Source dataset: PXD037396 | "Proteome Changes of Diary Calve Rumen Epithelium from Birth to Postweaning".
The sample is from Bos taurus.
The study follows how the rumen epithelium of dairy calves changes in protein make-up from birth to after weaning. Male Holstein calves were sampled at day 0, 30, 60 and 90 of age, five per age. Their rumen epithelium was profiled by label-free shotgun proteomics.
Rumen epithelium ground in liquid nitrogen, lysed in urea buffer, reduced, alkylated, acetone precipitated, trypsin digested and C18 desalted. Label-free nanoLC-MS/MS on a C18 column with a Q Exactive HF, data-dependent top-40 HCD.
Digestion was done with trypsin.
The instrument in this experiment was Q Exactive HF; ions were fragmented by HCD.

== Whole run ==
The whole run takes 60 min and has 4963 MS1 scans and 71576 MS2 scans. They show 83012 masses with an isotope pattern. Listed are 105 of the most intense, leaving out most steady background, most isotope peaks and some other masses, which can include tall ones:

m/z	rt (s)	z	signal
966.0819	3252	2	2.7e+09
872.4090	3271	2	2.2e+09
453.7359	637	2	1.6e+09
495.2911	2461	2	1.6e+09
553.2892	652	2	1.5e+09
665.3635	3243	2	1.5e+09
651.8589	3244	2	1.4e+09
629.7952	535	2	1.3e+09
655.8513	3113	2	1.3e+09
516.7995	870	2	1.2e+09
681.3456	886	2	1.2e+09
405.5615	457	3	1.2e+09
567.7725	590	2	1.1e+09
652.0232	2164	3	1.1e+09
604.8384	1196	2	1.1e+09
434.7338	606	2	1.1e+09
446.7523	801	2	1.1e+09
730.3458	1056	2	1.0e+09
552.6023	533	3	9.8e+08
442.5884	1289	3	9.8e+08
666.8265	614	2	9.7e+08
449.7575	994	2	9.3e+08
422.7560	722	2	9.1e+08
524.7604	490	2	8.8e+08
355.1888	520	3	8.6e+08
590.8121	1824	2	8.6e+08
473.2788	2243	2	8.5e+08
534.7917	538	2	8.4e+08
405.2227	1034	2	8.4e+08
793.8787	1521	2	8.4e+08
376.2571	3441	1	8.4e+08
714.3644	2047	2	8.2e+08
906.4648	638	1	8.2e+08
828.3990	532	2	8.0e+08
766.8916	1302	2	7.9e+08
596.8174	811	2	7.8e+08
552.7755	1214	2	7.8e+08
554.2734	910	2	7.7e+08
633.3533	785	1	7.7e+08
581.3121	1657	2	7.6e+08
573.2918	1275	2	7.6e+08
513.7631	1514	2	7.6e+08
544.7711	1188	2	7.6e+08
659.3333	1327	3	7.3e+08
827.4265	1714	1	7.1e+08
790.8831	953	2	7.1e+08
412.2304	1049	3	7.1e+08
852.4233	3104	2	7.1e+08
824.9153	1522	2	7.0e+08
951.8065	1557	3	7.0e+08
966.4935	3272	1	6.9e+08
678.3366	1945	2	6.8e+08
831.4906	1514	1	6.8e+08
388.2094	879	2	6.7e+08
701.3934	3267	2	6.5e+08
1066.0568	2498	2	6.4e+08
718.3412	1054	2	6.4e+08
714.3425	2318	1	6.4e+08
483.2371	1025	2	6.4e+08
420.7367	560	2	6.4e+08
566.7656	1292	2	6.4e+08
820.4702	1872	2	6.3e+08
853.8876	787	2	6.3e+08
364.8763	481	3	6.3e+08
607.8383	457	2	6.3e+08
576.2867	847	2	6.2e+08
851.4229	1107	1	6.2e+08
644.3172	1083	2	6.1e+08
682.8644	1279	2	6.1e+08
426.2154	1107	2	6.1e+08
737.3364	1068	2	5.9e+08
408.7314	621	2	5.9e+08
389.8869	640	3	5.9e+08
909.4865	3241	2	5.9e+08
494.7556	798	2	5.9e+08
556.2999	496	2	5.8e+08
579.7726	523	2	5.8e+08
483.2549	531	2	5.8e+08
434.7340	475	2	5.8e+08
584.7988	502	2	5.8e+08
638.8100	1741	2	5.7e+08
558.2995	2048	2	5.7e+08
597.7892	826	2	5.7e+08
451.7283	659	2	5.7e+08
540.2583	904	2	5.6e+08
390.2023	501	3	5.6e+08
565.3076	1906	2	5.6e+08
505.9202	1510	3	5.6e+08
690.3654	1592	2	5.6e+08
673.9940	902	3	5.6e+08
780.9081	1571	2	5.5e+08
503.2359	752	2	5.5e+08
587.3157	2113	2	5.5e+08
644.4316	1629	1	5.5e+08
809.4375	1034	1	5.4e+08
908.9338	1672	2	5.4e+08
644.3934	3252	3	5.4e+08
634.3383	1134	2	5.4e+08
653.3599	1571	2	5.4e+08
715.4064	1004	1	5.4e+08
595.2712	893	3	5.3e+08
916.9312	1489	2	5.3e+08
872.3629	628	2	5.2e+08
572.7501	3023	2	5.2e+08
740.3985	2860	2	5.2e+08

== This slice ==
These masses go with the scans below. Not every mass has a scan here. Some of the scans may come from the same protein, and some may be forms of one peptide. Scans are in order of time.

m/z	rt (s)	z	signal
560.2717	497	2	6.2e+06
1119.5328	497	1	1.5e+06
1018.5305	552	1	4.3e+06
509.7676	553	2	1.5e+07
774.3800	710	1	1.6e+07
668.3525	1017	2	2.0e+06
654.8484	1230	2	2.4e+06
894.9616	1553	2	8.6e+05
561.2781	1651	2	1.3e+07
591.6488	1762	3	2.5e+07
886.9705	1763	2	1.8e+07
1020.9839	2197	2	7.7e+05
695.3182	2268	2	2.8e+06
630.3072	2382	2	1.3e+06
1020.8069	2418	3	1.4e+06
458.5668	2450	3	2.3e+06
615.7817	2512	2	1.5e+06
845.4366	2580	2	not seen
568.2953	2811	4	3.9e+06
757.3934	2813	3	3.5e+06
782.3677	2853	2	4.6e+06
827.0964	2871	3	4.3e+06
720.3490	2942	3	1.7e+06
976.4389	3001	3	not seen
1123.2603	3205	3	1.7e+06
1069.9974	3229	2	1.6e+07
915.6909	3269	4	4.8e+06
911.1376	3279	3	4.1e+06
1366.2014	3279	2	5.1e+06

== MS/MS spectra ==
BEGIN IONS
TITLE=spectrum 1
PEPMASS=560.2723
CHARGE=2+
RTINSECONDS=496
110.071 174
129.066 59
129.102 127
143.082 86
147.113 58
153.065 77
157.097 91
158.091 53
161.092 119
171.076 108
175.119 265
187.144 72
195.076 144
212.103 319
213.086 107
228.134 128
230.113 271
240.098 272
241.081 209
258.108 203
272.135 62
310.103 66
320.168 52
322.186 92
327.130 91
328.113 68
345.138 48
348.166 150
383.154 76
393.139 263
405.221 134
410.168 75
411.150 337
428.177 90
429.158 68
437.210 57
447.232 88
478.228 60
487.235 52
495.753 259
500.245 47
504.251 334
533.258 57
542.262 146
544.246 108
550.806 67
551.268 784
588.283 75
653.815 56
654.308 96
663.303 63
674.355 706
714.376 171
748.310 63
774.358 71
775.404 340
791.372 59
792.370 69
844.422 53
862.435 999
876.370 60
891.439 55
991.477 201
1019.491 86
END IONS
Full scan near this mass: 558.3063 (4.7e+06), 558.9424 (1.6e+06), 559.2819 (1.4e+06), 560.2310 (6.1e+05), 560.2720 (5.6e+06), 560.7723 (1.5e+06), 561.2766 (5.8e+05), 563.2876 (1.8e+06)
What it could be:
  QESTLGGGTNR 99%
Identified fragments:
175.119  y1
447.232  y4
504.251  y5
674.355  y7
775.404  y8
862.435  y9
991.477  y10
258.108  b2
345.138  b3
158.091  y1-NH3
272.135  y2-NH3
544.246  y6-NH3
844.422  y9-H2O
240.098  b2-H2O
241.081  b2-NH3
327.130  b3-H2O
328.113  b3-NH3
428.177  b4-H2O
429.158  b4-NH3
230.113  a2
551.268  precursor-H2O++
228.134  int. LGG

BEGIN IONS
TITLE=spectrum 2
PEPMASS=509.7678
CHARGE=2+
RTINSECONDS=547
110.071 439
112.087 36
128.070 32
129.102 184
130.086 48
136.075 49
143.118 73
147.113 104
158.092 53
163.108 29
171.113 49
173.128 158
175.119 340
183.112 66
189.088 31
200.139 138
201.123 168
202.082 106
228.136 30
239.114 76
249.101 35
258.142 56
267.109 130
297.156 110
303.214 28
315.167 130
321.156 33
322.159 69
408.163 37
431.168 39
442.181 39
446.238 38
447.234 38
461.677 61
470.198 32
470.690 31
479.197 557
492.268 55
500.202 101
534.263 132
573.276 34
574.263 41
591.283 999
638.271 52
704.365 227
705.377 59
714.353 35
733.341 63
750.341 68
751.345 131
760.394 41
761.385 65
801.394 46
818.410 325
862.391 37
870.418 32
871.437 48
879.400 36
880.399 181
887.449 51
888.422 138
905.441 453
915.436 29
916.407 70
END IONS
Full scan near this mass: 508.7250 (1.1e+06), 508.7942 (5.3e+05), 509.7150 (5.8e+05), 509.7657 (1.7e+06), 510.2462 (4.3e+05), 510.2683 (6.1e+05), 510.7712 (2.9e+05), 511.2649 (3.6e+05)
What it could be:
  ISNIGSNSAR 99%
Identified fragments:
175.119  y1
447.234  y4
534.263  y5
591.283  y6
704.365  y7
818.410  y8
905.441  y9
201.123  b2
315.167  b3
158.092  y1-NH3
573.276  y6-H2O
574.263  y6-NH3
888.422  y9-NH3
183.112  b2-H2O
297.156  b3-H2O
173.128  a2
143.118  int. IG-CO
171.113  int. IG
202.082  int. SN
258.142  int. IGS
112.087  immonium R-NH3

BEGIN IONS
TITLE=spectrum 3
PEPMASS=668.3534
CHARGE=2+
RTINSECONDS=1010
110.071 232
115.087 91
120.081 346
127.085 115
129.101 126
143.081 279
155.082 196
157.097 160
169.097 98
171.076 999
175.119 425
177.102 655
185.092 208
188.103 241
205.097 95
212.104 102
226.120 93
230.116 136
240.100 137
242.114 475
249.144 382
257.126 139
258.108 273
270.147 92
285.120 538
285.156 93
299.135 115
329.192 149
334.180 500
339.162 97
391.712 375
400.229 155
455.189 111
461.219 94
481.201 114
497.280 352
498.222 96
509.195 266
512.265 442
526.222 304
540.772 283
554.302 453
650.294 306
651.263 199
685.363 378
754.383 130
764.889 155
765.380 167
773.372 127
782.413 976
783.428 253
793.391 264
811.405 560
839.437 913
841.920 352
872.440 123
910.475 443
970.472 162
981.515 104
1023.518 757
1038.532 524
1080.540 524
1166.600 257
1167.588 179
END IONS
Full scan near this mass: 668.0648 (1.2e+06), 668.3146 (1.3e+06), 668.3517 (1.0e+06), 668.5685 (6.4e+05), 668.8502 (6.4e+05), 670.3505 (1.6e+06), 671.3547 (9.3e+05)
What it could be:
  AALGP[Oxidation]AGPP[Oxidation]GGP[Oxidation]GLR 75%
Identified fragments:
175.119  y1
685.363  y7
782.413  y8
391.712  y8++
839.437  y9
910.475  y10
1023.518  y11
512.265  y11++
1080.540  y12
540.772  y12++
143.081  b2
765.380  y8-NH3
115.087  a2
226.120  int. AGP
242.114  int. GP[Oxidation]A
285.120  int. GGP[Oxidation]G
299.135  int. GP[Oxidation]AG

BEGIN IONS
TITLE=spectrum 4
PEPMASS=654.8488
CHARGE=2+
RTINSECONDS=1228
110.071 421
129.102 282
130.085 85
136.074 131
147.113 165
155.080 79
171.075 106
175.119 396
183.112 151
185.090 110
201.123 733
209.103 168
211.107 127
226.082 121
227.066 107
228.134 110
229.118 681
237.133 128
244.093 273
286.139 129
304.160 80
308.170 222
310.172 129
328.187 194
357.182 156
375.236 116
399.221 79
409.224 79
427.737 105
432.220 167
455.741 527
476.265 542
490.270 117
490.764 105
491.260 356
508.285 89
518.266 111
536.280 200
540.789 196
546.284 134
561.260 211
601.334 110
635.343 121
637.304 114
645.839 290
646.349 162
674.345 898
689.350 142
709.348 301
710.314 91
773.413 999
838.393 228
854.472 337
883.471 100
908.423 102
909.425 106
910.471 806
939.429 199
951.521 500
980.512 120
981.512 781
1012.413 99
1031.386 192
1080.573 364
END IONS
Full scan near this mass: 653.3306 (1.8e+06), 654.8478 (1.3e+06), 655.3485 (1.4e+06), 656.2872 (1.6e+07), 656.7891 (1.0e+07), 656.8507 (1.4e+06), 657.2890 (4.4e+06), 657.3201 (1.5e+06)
What it could be:
  EVVAHVLEQER 99%
Identified fragments:
175.119  y1
304.160  y2
432.220  y3
561.260  y4
674.345  y5
773.413  y6
910.471  y7
455.741  y7++
981.512  y8
491.260  y8++
1080.573  y9
540.789  y9++
229.118  b2
328.187  b3
399.221  b4
536.280  b5
635.343  b6
211.107  b2-H2O
310.172  b3-H2O
518.266  b5-H2O
201.123  a2
508.285  a5
645.839  precursor-H2O++
209.103  int. AH
237.133  int. HV
308.170  int. VAH
110.071  immonium H

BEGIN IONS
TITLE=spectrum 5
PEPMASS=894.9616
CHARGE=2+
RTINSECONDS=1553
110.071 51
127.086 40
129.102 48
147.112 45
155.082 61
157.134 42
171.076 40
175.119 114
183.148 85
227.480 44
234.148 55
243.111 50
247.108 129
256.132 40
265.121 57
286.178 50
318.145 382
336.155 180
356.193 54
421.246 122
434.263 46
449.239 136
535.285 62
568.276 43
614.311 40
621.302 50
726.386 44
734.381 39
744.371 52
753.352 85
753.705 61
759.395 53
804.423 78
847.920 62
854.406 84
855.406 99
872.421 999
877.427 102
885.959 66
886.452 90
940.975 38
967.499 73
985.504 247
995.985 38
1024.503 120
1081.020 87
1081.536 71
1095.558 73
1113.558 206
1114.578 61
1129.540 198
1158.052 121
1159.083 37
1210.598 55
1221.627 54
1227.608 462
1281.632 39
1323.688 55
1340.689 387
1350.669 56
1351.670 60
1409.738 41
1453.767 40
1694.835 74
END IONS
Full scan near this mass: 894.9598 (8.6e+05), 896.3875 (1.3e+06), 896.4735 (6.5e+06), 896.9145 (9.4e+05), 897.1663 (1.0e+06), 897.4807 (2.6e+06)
What it could be:
  YTAILNQIP[Oxidation]SHSSSVR 70%
Identified fragments:
175.119  y1
535.285  y5
872.421  y8
985.504  y9
1113.558  y10
1227.608  y11
614.311  y11++
1340.689  y12
1453.767  y13
265.121  b2
336.155  b3
449.239  b4
804.423  b7
854.406  y8-H2O
967.499  y9-H2O
1095.558  y10-H2O
247.108  b2-H2O
318.145  b3-H2O
421.246  a4
885.959  precursor-H2O++
886.452  precursor-NH3++
356.193  int. LNQ
110.071  immonium H

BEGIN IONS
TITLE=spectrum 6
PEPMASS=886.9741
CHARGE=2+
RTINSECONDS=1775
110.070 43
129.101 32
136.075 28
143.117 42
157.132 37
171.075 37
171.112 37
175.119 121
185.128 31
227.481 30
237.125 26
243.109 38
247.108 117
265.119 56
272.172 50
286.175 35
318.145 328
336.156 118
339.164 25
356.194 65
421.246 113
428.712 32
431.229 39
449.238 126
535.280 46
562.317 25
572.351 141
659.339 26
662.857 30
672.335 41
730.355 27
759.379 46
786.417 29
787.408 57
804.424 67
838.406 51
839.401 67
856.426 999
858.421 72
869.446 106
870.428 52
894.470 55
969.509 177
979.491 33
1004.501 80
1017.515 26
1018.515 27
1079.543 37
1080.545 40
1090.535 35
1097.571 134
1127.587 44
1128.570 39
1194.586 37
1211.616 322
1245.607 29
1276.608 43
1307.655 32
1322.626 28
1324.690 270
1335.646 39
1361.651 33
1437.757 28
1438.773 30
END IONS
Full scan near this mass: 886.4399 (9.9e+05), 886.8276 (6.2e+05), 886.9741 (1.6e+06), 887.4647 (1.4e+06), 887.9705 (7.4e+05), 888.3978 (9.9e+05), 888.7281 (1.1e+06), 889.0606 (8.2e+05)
What it could be:
  YTAILNQIPSHSSSVR 99%
Identified fragments:
175.119  y1
535.280  y5
672.335  y6
759.379  y7
856.426  y8
428.712  y8++
969.509  y9
1097.571  y10
1211.616  y11
1324.690  y12
662.857  y12++
1437.757  y13
265.119  b2
336.156  b3
449.238  b4
562.317  b5
804.424  b7
838.406  y8-H2O
839.401  y8-NH3
1079.543  y10-H2O
1080.545  y10-NH3
1194.586  y11-NH3
247.108  b2-H2O
318.145  b3-H2O
431.229  b4-H2O
659.339  b6-NH3
786.417  b7-H2O
787.408  b7-NH3
1307.655  b12-H2O
237.125  a2
421.246  a4
157.132  int. AI-CO
185.128  int. AI
243.109  int. NQ
286.175  int. TAI
356.194  int. LNQ
110.070  immonium H
136.075  immonium Y
1438.773  y13 isotope

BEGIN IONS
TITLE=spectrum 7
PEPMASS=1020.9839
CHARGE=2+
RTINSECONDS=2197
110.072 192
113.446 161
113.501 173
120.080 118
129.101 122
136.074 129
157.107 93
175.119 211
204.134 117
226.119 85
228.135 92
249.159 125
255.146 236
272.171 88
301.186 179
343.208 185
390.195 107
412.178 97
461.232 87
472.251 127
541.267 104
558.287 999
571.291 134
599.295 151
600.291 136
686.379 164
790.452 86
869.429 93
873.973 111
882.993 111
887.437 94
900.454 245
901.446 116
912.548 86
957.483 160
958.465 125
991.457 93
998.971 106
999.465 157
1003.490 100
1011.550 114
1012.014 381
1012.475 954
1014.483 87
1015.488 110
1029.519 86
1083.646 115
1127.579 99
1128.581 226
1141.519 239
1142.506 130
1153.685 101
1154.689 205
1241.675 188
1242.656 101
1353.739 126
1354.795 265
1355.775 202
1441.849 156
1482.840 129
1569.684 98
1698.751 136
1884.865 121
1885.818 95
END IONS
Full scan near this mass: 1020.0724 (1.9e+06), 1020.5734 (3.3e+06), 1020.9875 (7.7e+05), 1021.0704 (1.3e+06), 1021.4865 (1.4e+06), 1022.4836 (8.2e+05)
What it could be:
  RPLGTYPDEYFTEEAPR 90%
Identified fragments:
175.119  y1
272.171  y2
343.208  y3
472.251  y4
1012.475  y8
1141.519  y9
1884.865  y16
900.454  b8
1698.751  b14
157.107  y1-H2O
255.146  y2-NH3
120.080  immonium F
136.074  immonium Y

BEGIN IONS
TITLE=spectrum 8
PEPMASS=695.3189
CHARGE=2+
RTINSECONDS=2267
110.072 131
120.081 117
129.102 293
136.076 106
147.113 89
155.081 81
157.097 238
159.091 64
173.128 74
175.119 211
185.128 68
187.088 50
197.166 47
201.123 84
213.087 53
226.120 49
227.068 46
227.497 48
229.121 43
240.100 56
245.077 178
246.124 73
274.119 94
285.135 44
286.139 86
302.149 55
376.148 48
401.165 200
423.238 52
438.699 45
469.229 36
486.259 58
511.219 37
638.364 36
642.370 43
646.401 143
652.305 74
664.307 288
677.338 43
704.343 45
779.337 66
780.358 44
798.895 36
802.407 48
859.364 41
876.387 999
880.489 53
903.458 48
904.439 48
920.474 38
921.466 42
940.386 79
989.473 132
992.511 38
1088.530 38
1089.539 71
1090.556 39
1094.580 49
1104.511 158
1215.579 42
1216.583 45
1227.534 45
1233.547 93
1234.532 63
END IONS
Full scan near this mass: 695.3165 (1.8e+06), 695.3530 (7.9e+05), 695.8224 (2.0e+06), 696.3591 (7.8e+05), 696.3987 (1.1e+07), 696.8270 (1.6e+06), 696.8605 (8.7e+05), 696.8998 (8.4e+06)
What it could be:
  GVEDIPDYYYR 99%
Identified fragments:
175.119  y1
664.307  y4
779.337  y5
876.387  y6
438.699  y6++
989.473  y7
1104.511  y8
1233.547  y9
157.097  b2
286.139  b3
401.165  b4
859.364  y6-NH3
129.102  a2
213.087  int. PD
227.068  int. ED-H2O
245.077  int. ED
376.148  int. PDY
136.076  immonium Y

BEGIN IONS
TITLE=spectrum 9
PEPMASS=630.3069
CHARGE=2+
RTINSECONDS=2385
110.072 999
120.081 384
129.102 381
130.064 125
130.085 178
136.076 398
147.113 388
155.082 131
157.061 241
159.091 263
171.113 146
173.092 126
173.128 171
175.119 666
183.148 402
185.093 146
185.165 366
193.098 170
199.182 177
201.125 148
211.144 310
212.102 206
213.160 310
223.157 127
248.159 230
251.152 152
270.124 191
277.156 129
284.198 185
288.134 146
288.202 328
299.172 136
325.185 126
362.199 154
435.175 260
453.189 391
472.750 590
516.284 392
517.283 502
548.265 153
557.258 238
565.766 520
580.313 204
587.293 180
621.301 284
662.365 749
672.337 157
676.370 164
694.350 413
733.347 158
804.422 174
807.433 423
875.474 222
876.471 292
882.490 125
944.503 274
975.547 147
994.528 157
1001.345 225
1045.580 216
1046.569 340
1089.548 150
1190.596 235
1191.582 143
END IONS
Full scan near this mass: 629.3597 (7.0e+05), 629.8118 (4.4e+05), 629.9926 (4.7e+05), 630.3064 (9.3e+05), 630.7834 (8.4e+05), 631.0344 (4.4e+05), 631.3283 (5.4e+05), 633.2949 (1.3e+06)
What it could be:
  EWHLNAFNTK 99%
Identified fragments:
147.113  y1
248.159  y2
362.199  y3
580.313  y5
694.350  y6
807.433  y7
944.503  y8
472.750  y8++
453.189  b3
557.258  b9++
129.102  y1-H2O
130.085  y1-NH3
435.175  b3-H2O
548.265  b4-H2O
733.347  b6-H2O
288.134  a2
621.301  precursor-H2O++
299.172  int. LNA
110.072  immonium H
120.081  immonium F
159.091  immonium W

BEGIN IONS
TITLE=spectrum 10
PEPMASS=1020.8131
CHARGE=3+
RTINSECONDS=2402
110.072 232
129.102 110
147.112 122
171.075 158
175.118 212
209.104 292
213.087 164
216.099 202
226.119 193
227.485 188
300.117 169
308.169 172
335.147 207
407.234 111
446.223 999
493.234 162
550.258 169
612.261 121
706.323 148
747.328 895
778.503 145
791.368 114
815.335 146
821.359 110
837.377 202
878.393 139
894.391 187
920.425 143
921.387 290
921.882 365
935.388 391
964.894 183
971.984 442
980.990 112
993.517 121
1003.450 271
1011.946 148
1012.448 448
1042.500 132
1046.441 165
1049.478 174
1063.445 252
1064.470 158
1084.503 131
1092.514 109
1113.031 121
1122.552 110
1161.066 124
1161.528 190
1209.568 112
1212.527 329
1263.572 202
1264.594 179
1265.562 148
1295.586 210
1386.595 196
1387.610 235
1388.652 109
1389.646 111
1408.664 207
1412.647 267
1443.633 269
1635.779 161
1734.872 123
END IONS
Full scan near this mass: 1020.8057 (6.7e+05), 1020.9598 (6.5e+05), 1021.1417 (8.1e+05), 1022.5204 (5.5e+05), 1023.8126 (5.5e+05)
What it could be:
  GETGPP[Oxidation]GPQGPP[Oxidation]GPQGPSGLSIQGMP[Oxidation]GMP[Oxidation]GEK 30%
  GETGPP[Oxidation]GPQGPP[Oxidation]GPQGPSGLSIQGMPGM[Oxidation]P[Oxidation]GEK 5%
Identified fragments, assuming the first:
147.112  y1
446.223  y4
747.328  y7
935.388  y9
1063.445  y10
1263.572  y12
612.261  b7
837.377  b9
894.391  b10
1161.528  b13
1443.633  b16
129.102  y1-H2O
1046.441  y10-NH3
300.117  int. P[Oxidation]GE
550.258  int. PP[Oxidation]GPQG

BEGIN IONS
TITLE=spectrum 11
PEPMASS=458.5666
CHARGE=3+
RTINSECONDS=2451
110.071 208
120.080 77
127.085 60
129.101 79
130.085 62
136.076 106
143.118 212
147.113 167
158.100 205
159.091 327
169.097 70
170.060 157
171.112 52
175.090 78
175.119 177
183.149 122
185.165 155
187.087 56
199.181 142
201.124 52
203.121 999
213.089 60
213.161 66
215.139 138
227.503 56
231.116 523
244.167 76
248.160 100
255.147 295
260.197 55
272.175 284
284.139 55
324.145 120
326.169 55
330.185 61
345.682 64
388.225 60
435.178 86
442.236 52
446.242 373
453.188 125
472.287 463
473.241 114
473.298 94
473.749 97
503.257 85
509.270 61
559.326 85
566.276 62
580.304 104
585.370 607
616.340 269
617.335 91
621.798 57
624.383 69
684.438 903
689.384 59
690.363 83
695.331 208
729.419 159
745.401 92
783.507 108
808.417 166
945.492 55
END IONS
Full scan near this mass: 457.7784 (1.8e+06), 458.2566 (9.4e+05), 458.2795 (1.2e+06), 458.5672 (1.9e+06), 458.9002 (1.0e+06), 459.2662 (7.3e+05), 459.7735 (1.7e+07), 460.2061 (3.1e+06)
Against scan 9, the neutral mass is about 114.08 Da heavier. Shared peaks include scan 9's y1, y2 and y5. Shifted by that mass: that scan's y6 to 808.417 (y7 here).
What it could be:
  IEWHLN[Deamidated]AFNTK 95%
Identified fragments:
147.113  y1
248.160  y2
509.270  y4
580.304  y5
695.331  y6
808.417  y7
945.492  y8
473.241  y8++
566.276  b4
129.101  y1-H2O
130.085  y1-NH3
621.798  y10-H2O++
215.139  a2
110.071  immonium H
120.080  immonium F
159.091  immonium W

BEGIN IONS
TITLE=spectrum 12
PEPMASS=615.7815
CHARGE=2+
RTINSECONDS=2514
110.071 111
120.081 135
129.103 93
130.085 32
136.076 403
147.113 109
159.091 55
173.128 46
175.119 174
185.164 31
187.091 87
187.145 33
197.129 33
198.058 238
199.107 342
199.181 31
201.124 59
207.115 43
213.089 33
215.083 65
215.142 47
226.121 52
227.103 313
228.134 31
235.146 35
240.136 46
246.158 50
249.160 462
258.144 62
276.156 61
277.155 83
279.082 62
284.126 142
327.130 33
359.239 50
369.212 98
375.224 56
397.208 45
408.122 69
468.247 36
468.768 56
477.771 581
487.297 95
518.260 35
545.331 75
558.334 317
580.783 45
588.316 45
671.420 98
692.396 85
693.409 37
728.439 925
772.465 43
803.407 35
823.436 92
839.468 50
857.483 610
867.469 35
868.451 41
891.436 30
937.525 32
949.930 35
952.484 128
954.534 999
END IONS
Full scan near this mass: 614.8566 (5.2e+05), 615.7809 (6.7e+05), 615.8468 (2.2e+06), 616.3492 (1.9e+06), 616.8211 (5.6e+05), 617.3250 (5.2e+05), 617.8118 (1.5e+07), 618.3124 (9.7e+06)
What it could be:
  M[Oxidation]MEMFGLVEK 55%
  MM[Oxidation]EMFGLVEK 30%
Identified fragments, assuming the first:
147.113  y1
276.156  y2
375.224  y3
545.331  y5
692.396  y6
823.436  y7
952.484  y8
279.082  b2
408.122  b3
129.103  y1-H2O
130.085  y1-NH3
258.144  y2-H2O
215.083  b2-CH4SO
120.081  immonium F
Another precursor seems to contribute: LYPEGLAQLAR [z=2] - y1 175.119, y2 246.158, b2 277.155, y3 359.239, y4 487.297, y5 558.334, y6 671.420, y7 728.439, y8 857.483, y9 954.534

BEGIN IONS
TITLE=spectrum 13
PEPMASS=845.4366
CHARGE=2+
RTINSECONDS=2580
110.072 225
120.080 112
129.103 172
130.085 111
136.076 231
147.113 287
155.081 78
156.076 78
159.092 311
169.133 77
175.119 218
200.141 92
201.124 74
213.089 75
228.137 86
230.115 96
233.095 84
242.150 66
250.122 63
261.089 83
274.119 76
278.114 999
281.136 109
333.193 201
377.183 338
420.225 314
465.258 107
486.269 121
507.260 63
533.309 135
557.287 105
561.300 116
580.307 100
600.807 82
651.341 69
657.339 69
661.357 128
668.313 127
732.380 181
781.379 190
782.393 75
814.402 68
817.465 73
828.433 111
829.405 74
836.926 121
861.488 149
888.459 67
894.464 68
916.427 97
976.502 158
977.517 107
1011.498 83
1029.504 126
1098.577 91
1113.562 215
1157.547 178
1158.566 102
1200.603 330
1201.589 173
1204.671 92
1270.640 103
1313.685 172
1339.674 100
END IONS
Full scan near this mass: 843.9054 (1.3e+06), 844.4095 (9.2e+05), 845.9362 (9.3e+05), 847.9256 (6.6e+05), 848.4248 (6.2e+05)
What it could be:
  YNVLSHDSIQISWK 99%
Identified fragments:
147.113  y1
333.193  y2
420.225  y3
533.309  y4
661.357  y5
861.488  y7
976.502  y8
1113.562  y9
557.287  y9++
1200.603  y10
600.807  y10++
1313.685  y11
657.339  y11++
278.114  b2
377.183  b3
916.427  b8
1029.504  b9
1157.547  b10
1270.640  b11
129.103  y1-H2O
130.085  y1-NH3
261.089  b2-NH3
1011.498  b9-H2O
1339.674  b12-H2O
250.122  a2
836.926  precursor-NH3++
201.124  int. LS
242.150  int. IQ
274.119  int. SW
110.072  immonium H
136.076  immonium Y
159.092  immonium W

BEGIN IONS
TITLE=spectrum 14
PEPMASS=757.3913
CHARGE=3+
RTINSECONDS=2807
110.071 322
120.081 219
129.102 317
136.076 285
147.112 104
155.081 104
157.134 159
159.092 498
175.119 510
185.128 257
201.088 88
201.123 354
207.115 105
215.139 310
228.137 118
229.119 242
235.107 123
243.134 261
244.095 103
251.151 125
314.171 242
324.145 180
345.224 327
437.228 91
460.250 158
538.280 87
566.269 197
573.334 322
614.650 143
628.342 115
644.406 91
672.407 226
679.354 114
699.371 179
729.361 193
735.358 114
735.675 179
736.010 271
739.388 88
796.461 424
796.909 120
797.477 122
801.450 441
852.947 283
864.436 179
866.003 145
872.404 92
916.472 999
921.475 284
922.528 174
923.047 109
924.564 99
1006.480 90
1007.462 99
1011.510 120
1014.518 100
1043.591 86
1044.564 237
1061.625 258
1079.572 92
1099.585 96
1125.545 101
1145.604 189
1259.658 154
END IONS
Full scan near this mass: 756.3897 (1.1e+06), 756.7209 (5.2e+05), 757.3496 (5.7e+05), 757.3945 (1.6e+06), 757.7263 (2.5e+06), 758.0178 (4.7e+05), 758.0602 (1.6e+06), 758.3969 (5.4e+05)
What it could be:
  IEWHLNAFNTKDEVIDAVR 99%
Identified fragments:
175.119  y1
345.224  y3
460.250  y4
573.334  y5
672.407  y6
801.450  y7
916.472  y8
1044.564  y9
1145.604  y10
1259.658  y11
739.388  y13++
852.947  y15++
921.475  y16++
614.650  y16+++
1014.518  y17++
243.134  b2
566.269  b4
679.354  b5
864.436  b7
1011.510  b8
1125.545  b9
735.358  b12++
215.139  a2
538.280  a4
201.123  int. EV-CO
229.119  int. EV
251.151  int. HL
324.145  int. WH
437.228  int. WHL
110.071  immonium H
120.081  immonium F
159.092  immonium W

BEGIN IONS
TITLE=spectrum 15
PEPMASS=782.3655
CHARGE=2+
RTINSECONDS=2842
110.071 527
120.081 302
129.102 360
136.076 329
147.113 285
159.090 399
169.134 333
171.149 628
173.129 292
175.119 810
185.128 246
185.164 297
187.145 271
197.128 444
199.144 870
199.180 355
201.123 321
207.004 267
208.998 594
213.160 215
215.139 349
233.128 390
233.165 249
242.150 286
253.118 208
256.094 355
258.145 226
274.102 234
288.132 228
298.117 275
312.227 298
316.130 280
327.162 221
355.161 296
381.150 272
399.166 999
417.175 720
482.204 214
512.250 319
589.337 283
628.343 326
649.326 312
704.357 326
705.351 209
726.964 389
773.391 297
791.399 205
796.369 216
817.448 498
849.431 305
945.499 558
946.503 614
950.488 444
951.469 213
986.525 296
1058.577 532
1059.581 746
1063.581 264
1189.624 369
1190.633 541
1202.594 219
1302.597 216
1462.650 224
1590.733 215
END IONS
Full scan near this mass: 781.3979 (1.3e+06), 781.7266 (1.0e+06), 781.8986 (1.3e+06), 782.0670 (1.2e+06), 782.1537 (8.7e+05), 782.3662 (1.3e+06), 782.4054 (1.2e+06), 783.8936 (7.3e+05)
What it could be: no peptide assigned

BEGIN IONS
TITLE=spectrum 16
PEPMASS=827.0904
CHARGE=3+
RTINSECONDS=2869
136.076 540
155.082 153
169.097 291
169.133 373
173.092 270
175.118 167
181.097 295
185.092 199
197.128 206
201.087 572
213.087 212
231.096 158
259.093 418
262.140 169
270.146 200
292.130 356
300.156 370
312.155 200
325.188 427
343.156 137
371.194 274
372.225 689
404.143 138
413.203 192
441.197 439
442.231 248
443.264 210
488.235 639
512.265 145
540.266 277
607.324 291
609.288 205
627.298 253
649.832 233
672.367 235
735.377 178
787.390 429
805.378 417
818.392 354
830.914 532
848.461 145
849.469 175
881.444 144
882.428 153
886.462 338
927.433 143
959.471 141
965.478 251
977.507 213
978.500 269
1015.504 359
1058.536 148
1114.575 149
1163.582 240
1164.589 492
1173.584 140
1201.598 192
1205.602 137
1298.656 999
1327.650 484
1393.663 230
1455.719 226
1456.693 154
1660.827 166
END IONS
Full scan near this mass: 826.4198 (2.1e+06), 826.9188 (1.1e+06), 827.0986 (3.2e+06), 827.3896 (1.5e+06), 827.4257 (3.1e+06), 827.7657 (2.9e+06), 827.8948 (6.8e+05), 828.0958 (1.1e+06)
What it could be:
  AEVAAPDVEVSLPSVEVDTQAPGAK 99%
Identified fragments:
372.225  y4
443.264  y5
672.367  y7
787.390  y8
886.462  y9
1015.504  y10
1114.575  y11
1201.598  y12
1298.656  y13
649.832  y13++
201.087  b2
300.156  b3
371.194  b4
442.231  b5
882.428  b9
735.377  b8-H2O
1163.582  b12-H2O
173.092  a2
312.155  int. PDV
413.203  int. PSVE
441.197  int. PDVE
540.266  int. PDVEV
627.298  int. PDVEVS
Another precursor seems to contribute: EEYQPATPGLGMFVEVKDPEDK [z=3] - b2 259.093, y2 262.140, y4 488.235, y8 959.471, y9 1058.536, y10 1205.602, y12 1393.663, y15 1660.827

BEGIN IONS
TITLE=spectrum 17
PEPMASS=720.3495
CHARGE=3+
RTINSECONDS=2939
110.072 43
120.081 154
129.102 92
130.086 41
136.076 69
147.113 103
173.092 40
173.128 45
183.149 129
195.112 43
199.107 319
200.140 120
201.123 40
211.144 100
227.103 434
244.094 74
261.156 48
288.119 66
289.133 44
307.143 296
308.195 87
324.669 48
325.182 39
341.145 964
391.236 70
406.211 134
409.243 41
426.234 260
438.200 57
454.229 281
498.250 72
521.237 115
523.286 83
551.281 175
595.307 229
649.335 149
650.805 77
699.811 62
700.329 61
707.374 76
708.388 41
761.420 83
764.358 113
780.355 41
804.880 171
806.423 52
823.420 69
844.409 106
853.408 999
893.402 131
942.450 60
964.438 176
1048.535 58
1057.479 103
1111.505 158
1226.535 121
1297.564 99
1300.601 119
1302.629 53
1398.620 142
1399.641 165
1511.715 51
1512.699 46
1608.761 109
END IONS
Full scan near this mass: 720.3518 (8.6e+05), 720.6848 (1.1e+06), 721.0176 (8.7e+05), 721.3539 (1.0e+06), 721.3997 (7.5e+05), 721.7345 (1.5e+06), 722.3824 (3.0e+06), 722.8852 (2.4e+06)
What it could be: none found

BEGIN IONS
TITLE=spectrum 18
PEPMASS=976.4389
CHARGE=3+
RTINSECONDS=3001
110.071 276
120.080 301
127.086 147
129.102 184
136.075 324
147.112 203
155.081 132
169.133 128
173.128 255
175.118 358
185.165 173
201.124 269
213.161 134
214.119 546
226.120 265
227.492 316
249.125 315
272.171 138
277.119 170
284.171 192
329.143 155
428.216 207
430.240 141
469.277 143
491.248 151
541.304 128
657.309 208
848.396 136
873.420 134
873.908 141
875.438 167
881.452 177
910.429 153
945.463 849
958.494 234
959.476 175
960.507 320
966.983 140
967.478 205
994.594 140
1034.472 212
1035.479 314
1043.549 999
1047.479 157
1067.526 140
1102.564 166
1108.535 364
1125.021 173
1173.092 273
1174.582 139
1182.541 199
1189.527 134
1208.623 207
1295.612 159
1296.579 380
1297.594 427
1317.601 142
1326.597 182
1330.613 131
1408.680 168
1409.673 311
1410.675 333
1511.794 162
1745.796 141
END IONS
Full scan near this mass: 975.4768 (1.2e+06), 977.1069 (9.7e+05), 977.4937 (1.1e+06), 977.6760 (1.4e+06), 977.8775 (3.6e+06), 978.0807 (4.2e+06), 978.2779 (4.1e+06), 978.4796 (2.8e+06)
What it could be: none found

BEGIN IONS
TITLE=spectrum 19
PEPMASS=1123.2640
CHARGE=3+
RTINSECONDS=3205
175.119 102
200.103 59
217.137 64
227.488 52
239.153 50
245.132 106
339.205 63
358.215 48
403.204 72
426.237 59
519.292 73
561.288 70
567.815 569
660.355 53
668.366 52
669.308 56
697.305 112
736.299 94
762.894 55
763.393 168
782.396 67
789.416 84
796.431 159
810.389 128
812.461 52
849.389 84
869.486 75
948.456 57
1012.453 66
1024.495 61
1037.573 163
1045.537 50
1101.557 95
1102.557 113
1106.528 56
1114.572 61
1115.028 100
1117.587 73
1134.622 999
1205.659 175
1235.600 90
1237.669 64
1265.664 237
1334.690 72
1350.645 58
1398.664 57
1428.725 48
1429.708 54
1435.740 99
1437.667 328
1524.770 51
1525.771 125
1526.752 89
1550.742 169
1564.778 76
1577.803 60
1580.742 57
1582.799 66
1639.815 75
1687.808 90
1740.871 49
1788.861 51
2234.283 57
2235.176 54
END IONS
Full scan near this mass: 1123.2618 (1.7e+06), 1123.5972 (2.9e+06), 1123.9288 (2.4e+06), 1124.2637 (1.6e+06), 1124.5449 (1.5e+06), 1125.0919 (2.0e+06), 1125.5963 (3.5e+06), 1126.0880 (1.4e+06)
What it could be:
  VRPGEGSLPLQMPSGALLETEAPPAGPAGLDLAR 90%
Identified fragments:
175.119  y1
358.215  y7++
812.461  y8
869.486  y9
1037.573  y11
519.292  y11++
1205.659  y13
1334.690  y14
1435.740  y15
1564.778  y16
796.431  b8
1134.622  b11
567.815  b11++
1265.664  b12
1577.803  b16
789.416  b16++
1117.587  b22++
426.237  y9-H2O++
239.153  b2-NH3
1237.669  a12
339.205  int. PLQ

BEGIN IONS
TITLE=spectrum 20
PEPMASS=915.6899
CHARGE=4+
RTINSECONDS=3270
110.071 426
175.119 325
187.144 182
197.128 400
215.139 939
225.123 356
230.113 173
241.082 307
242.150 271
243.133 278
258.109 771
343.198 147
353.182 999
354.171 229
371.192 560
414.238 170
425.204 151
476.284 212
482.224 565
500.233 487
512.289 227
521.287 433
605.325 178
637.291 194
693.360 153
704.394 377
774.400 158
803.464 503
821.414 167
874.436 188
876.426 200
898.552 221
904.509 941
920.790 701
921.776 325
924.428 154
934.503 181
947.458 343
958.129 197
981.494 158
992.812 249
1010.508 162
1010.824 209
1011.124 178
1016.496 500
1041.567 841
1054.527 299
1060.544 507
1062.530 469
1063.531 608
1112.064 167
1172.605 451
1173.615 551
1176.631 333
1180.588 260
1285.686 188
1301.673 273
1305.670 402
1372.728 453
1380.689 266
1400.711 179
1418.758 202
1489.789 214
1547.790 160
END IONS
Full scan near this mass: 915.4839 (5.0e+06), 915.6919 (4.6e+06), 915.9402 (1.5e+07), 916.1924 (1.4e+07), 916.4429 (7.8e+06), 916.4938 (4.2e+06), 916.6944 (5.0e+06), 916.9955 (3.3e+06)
What it could be:
  ELQEIASEPDSTHVYNVAEFDLMHTVVESLTR 99%
Identified fragments:
175.119  y1
476.284  y4
605.325  y5
704.394  y6
803.464  y7
904.509  y8
1041.567  y9
521.287  y9++
1172.605  y10
1285.686  y11
1400.711  y12
1547.790  y13
774.400  y13++
874.436  y15++
1062.530  y18++
1112.064  y19++
1180.588  y20++
1380.689  y24++
920.790  y24+++
992.812  y26+++
1016.496  y27+++
243.133  b2
371.192  b3
500.233  b4
512.289  y9-H2O++
225.123  b2-H2O
353.182  b3-H2O
354.171  b3-NH3
482.224  b4-H2O
215.139  a2
343.198  a3
230.113  int. QE-CO
242.150  int. LQ
258.109  int. QE
637.291  int. PDSTHV
110.071  immonium H
1173.615  y10 isotope

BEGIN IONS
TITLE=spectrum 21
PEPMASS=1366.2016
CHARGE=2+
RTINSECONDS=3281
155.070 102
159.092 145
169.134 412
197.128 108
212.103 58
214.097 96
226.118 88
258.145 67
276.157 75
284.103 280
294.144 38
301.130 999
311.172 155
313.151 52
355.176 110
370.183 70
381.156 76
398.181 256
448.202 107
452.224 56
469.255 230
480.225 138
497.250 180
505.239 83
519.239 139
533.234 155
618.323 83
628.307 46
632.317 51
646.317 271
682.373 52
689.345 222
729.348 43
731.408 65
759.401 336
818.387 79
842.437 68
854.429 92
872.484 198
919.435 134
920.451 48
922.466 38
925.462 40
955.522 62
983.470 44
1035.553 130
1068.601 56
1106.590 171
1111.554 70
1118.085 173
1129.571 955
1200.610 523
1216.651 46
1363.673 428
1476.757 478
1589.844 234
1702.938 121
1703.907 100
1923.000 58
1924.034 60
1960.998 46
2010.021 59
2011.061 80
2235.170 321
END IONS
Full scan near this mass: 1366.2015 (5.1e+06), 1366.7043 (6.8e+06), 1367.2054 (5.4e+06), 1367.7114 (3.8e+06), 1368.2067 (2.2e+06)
What it could be:
  WNPVPGASGYLILYAPLTEGLAGDEK 99%
Identified fragments:
276.157  y2
448.202  y4
519.239  y5
632.317  y6
689.345  y7
818.387  y8
919.435  y9
1129.571  y11
1200.610  y12
1363.673  y13
1476.757  y14
1589.844  y15
1702.938  y16
1923.000  y18
2010.021  y19
2235.170  y22
1118.085  y22++
301.130  b2
398.181  b3
497.250  b4
258.145  y2-H2O
1111.554  y11-H2O
284.103  b2-NH3
381.156  b3-NH3
480.225  b4-NH3
370.183  a3
469.255  a4
169.134  int. PV-CO
197.128  int. PV
212.103  int. NP
226.118  int. PGA
311.172  int. NPV
313.151  int. PGAS
533.234  int. PGASGY
159.092  immonium W

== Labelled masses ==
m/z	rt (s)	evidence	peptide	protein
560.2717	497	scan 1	QESTLGGGTNR	COL14A1
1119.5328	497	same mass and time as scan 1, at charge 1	QESTLGGGTNR	COL14A1
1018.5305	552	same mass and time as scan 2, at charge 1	ISNIGSNSAR	COL14A1
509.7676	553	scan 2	ISNIGSNSAR	COL14A1
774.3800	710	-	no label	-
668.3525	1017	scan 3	AALGP[Oxidation]AGPP[Oxidation]GGP[Oxidation]GLR (uncertain)	COL14A1, if the peptide is right
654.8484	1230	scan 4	EVVAHVLEQER	PML
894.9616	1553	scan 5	YTAILNQIP[Oxidation]SHSSSVR (uncertain)	COL14A1, if the peptide is right
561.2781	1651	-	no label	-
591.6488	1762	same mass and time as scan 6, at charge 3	YTAILNQIPSHSSSVR	COL14A1
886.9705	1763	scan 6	YTAILNQIPSHSSSVR	COL14A1
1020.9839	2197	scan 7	RPLGTYPDEYFTEEAPR	ALOX15B
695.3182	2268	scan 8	GVEDIPDYYYR	ALOX15B
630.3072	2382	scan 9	EWHLNAFNTK	COL14A1
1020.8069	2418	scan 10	GETGPP[Oxidation]GPQGPP[Oxidation]GPQGPSGLSIQGMP[Oxidation]GMP[Oxidation]GEK (only a guess)	COL14A1, if the peptide is right
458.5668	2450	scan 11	IEWHLN[Deamidated]AFNTK	COL14A1
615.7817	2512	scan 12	M[Oxidation]MEMFGLVEK (site uncertain)	COL14A1
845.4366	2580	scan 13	YNVLSHDSIQISWK	COL14A1
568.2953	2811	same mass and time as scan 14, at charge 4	IEWHLNAFNTKDEVIDAVR	COL14A1
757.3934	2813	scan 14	IEWHLNAFNTKDEVIDAVR	COL14A1
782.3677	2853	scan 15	no label	-
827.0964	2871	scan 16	AEVAAPDVEVSLPSVEVDTQAPGAK	AHNAK2
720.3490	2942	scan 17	no label	-
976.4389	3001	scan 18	no label	-
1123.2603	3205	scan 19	VRPGEGSLPLQMPSGALLETEAPPAGPAGLDLAR	AHNAK2
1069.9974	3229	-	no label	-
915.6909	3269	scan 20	ELQEIASEPDSTHVYNVAEFDLMHTVVESLTR	COL14A1
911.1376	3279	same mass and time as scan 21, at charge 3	WNPVPGASGYLILYAPLTEGLAGDEK	COL14A1
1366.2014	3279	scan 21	WNPVPGASGYLILYAPLTEGLAGDEK	COL14A1

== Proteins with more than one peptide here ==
- Scans 1, 2, 6, 9, 11, 12, 13, 14, 20 and 21: 10 peptides of Collagen alpha-1(XIV) chain (COL14A1, E1BA17). These scans cover residues 45-58, 216-234, 309-340, 471-496, 551-560, 970-980, 1241-1250 and 1644-1659 of its 1789 residues. Scans 3, 5 and 10 may belong here too.
- Scans 7 and 8: 2 peptides of Polyunsaturated fatty acid lipoxygenase ALOX15 (ALOX15B, F1MXW0). These scans cover residues 465-475 and 619-635 of its 677 residues.
- Scans 16 and 19: 2 peptides of AHNAK nucleoprotein 2 (AHNAK2, A0A3Q1MK97). These scans cover residues 963-987 and 5229-5262 of its 5697 residues.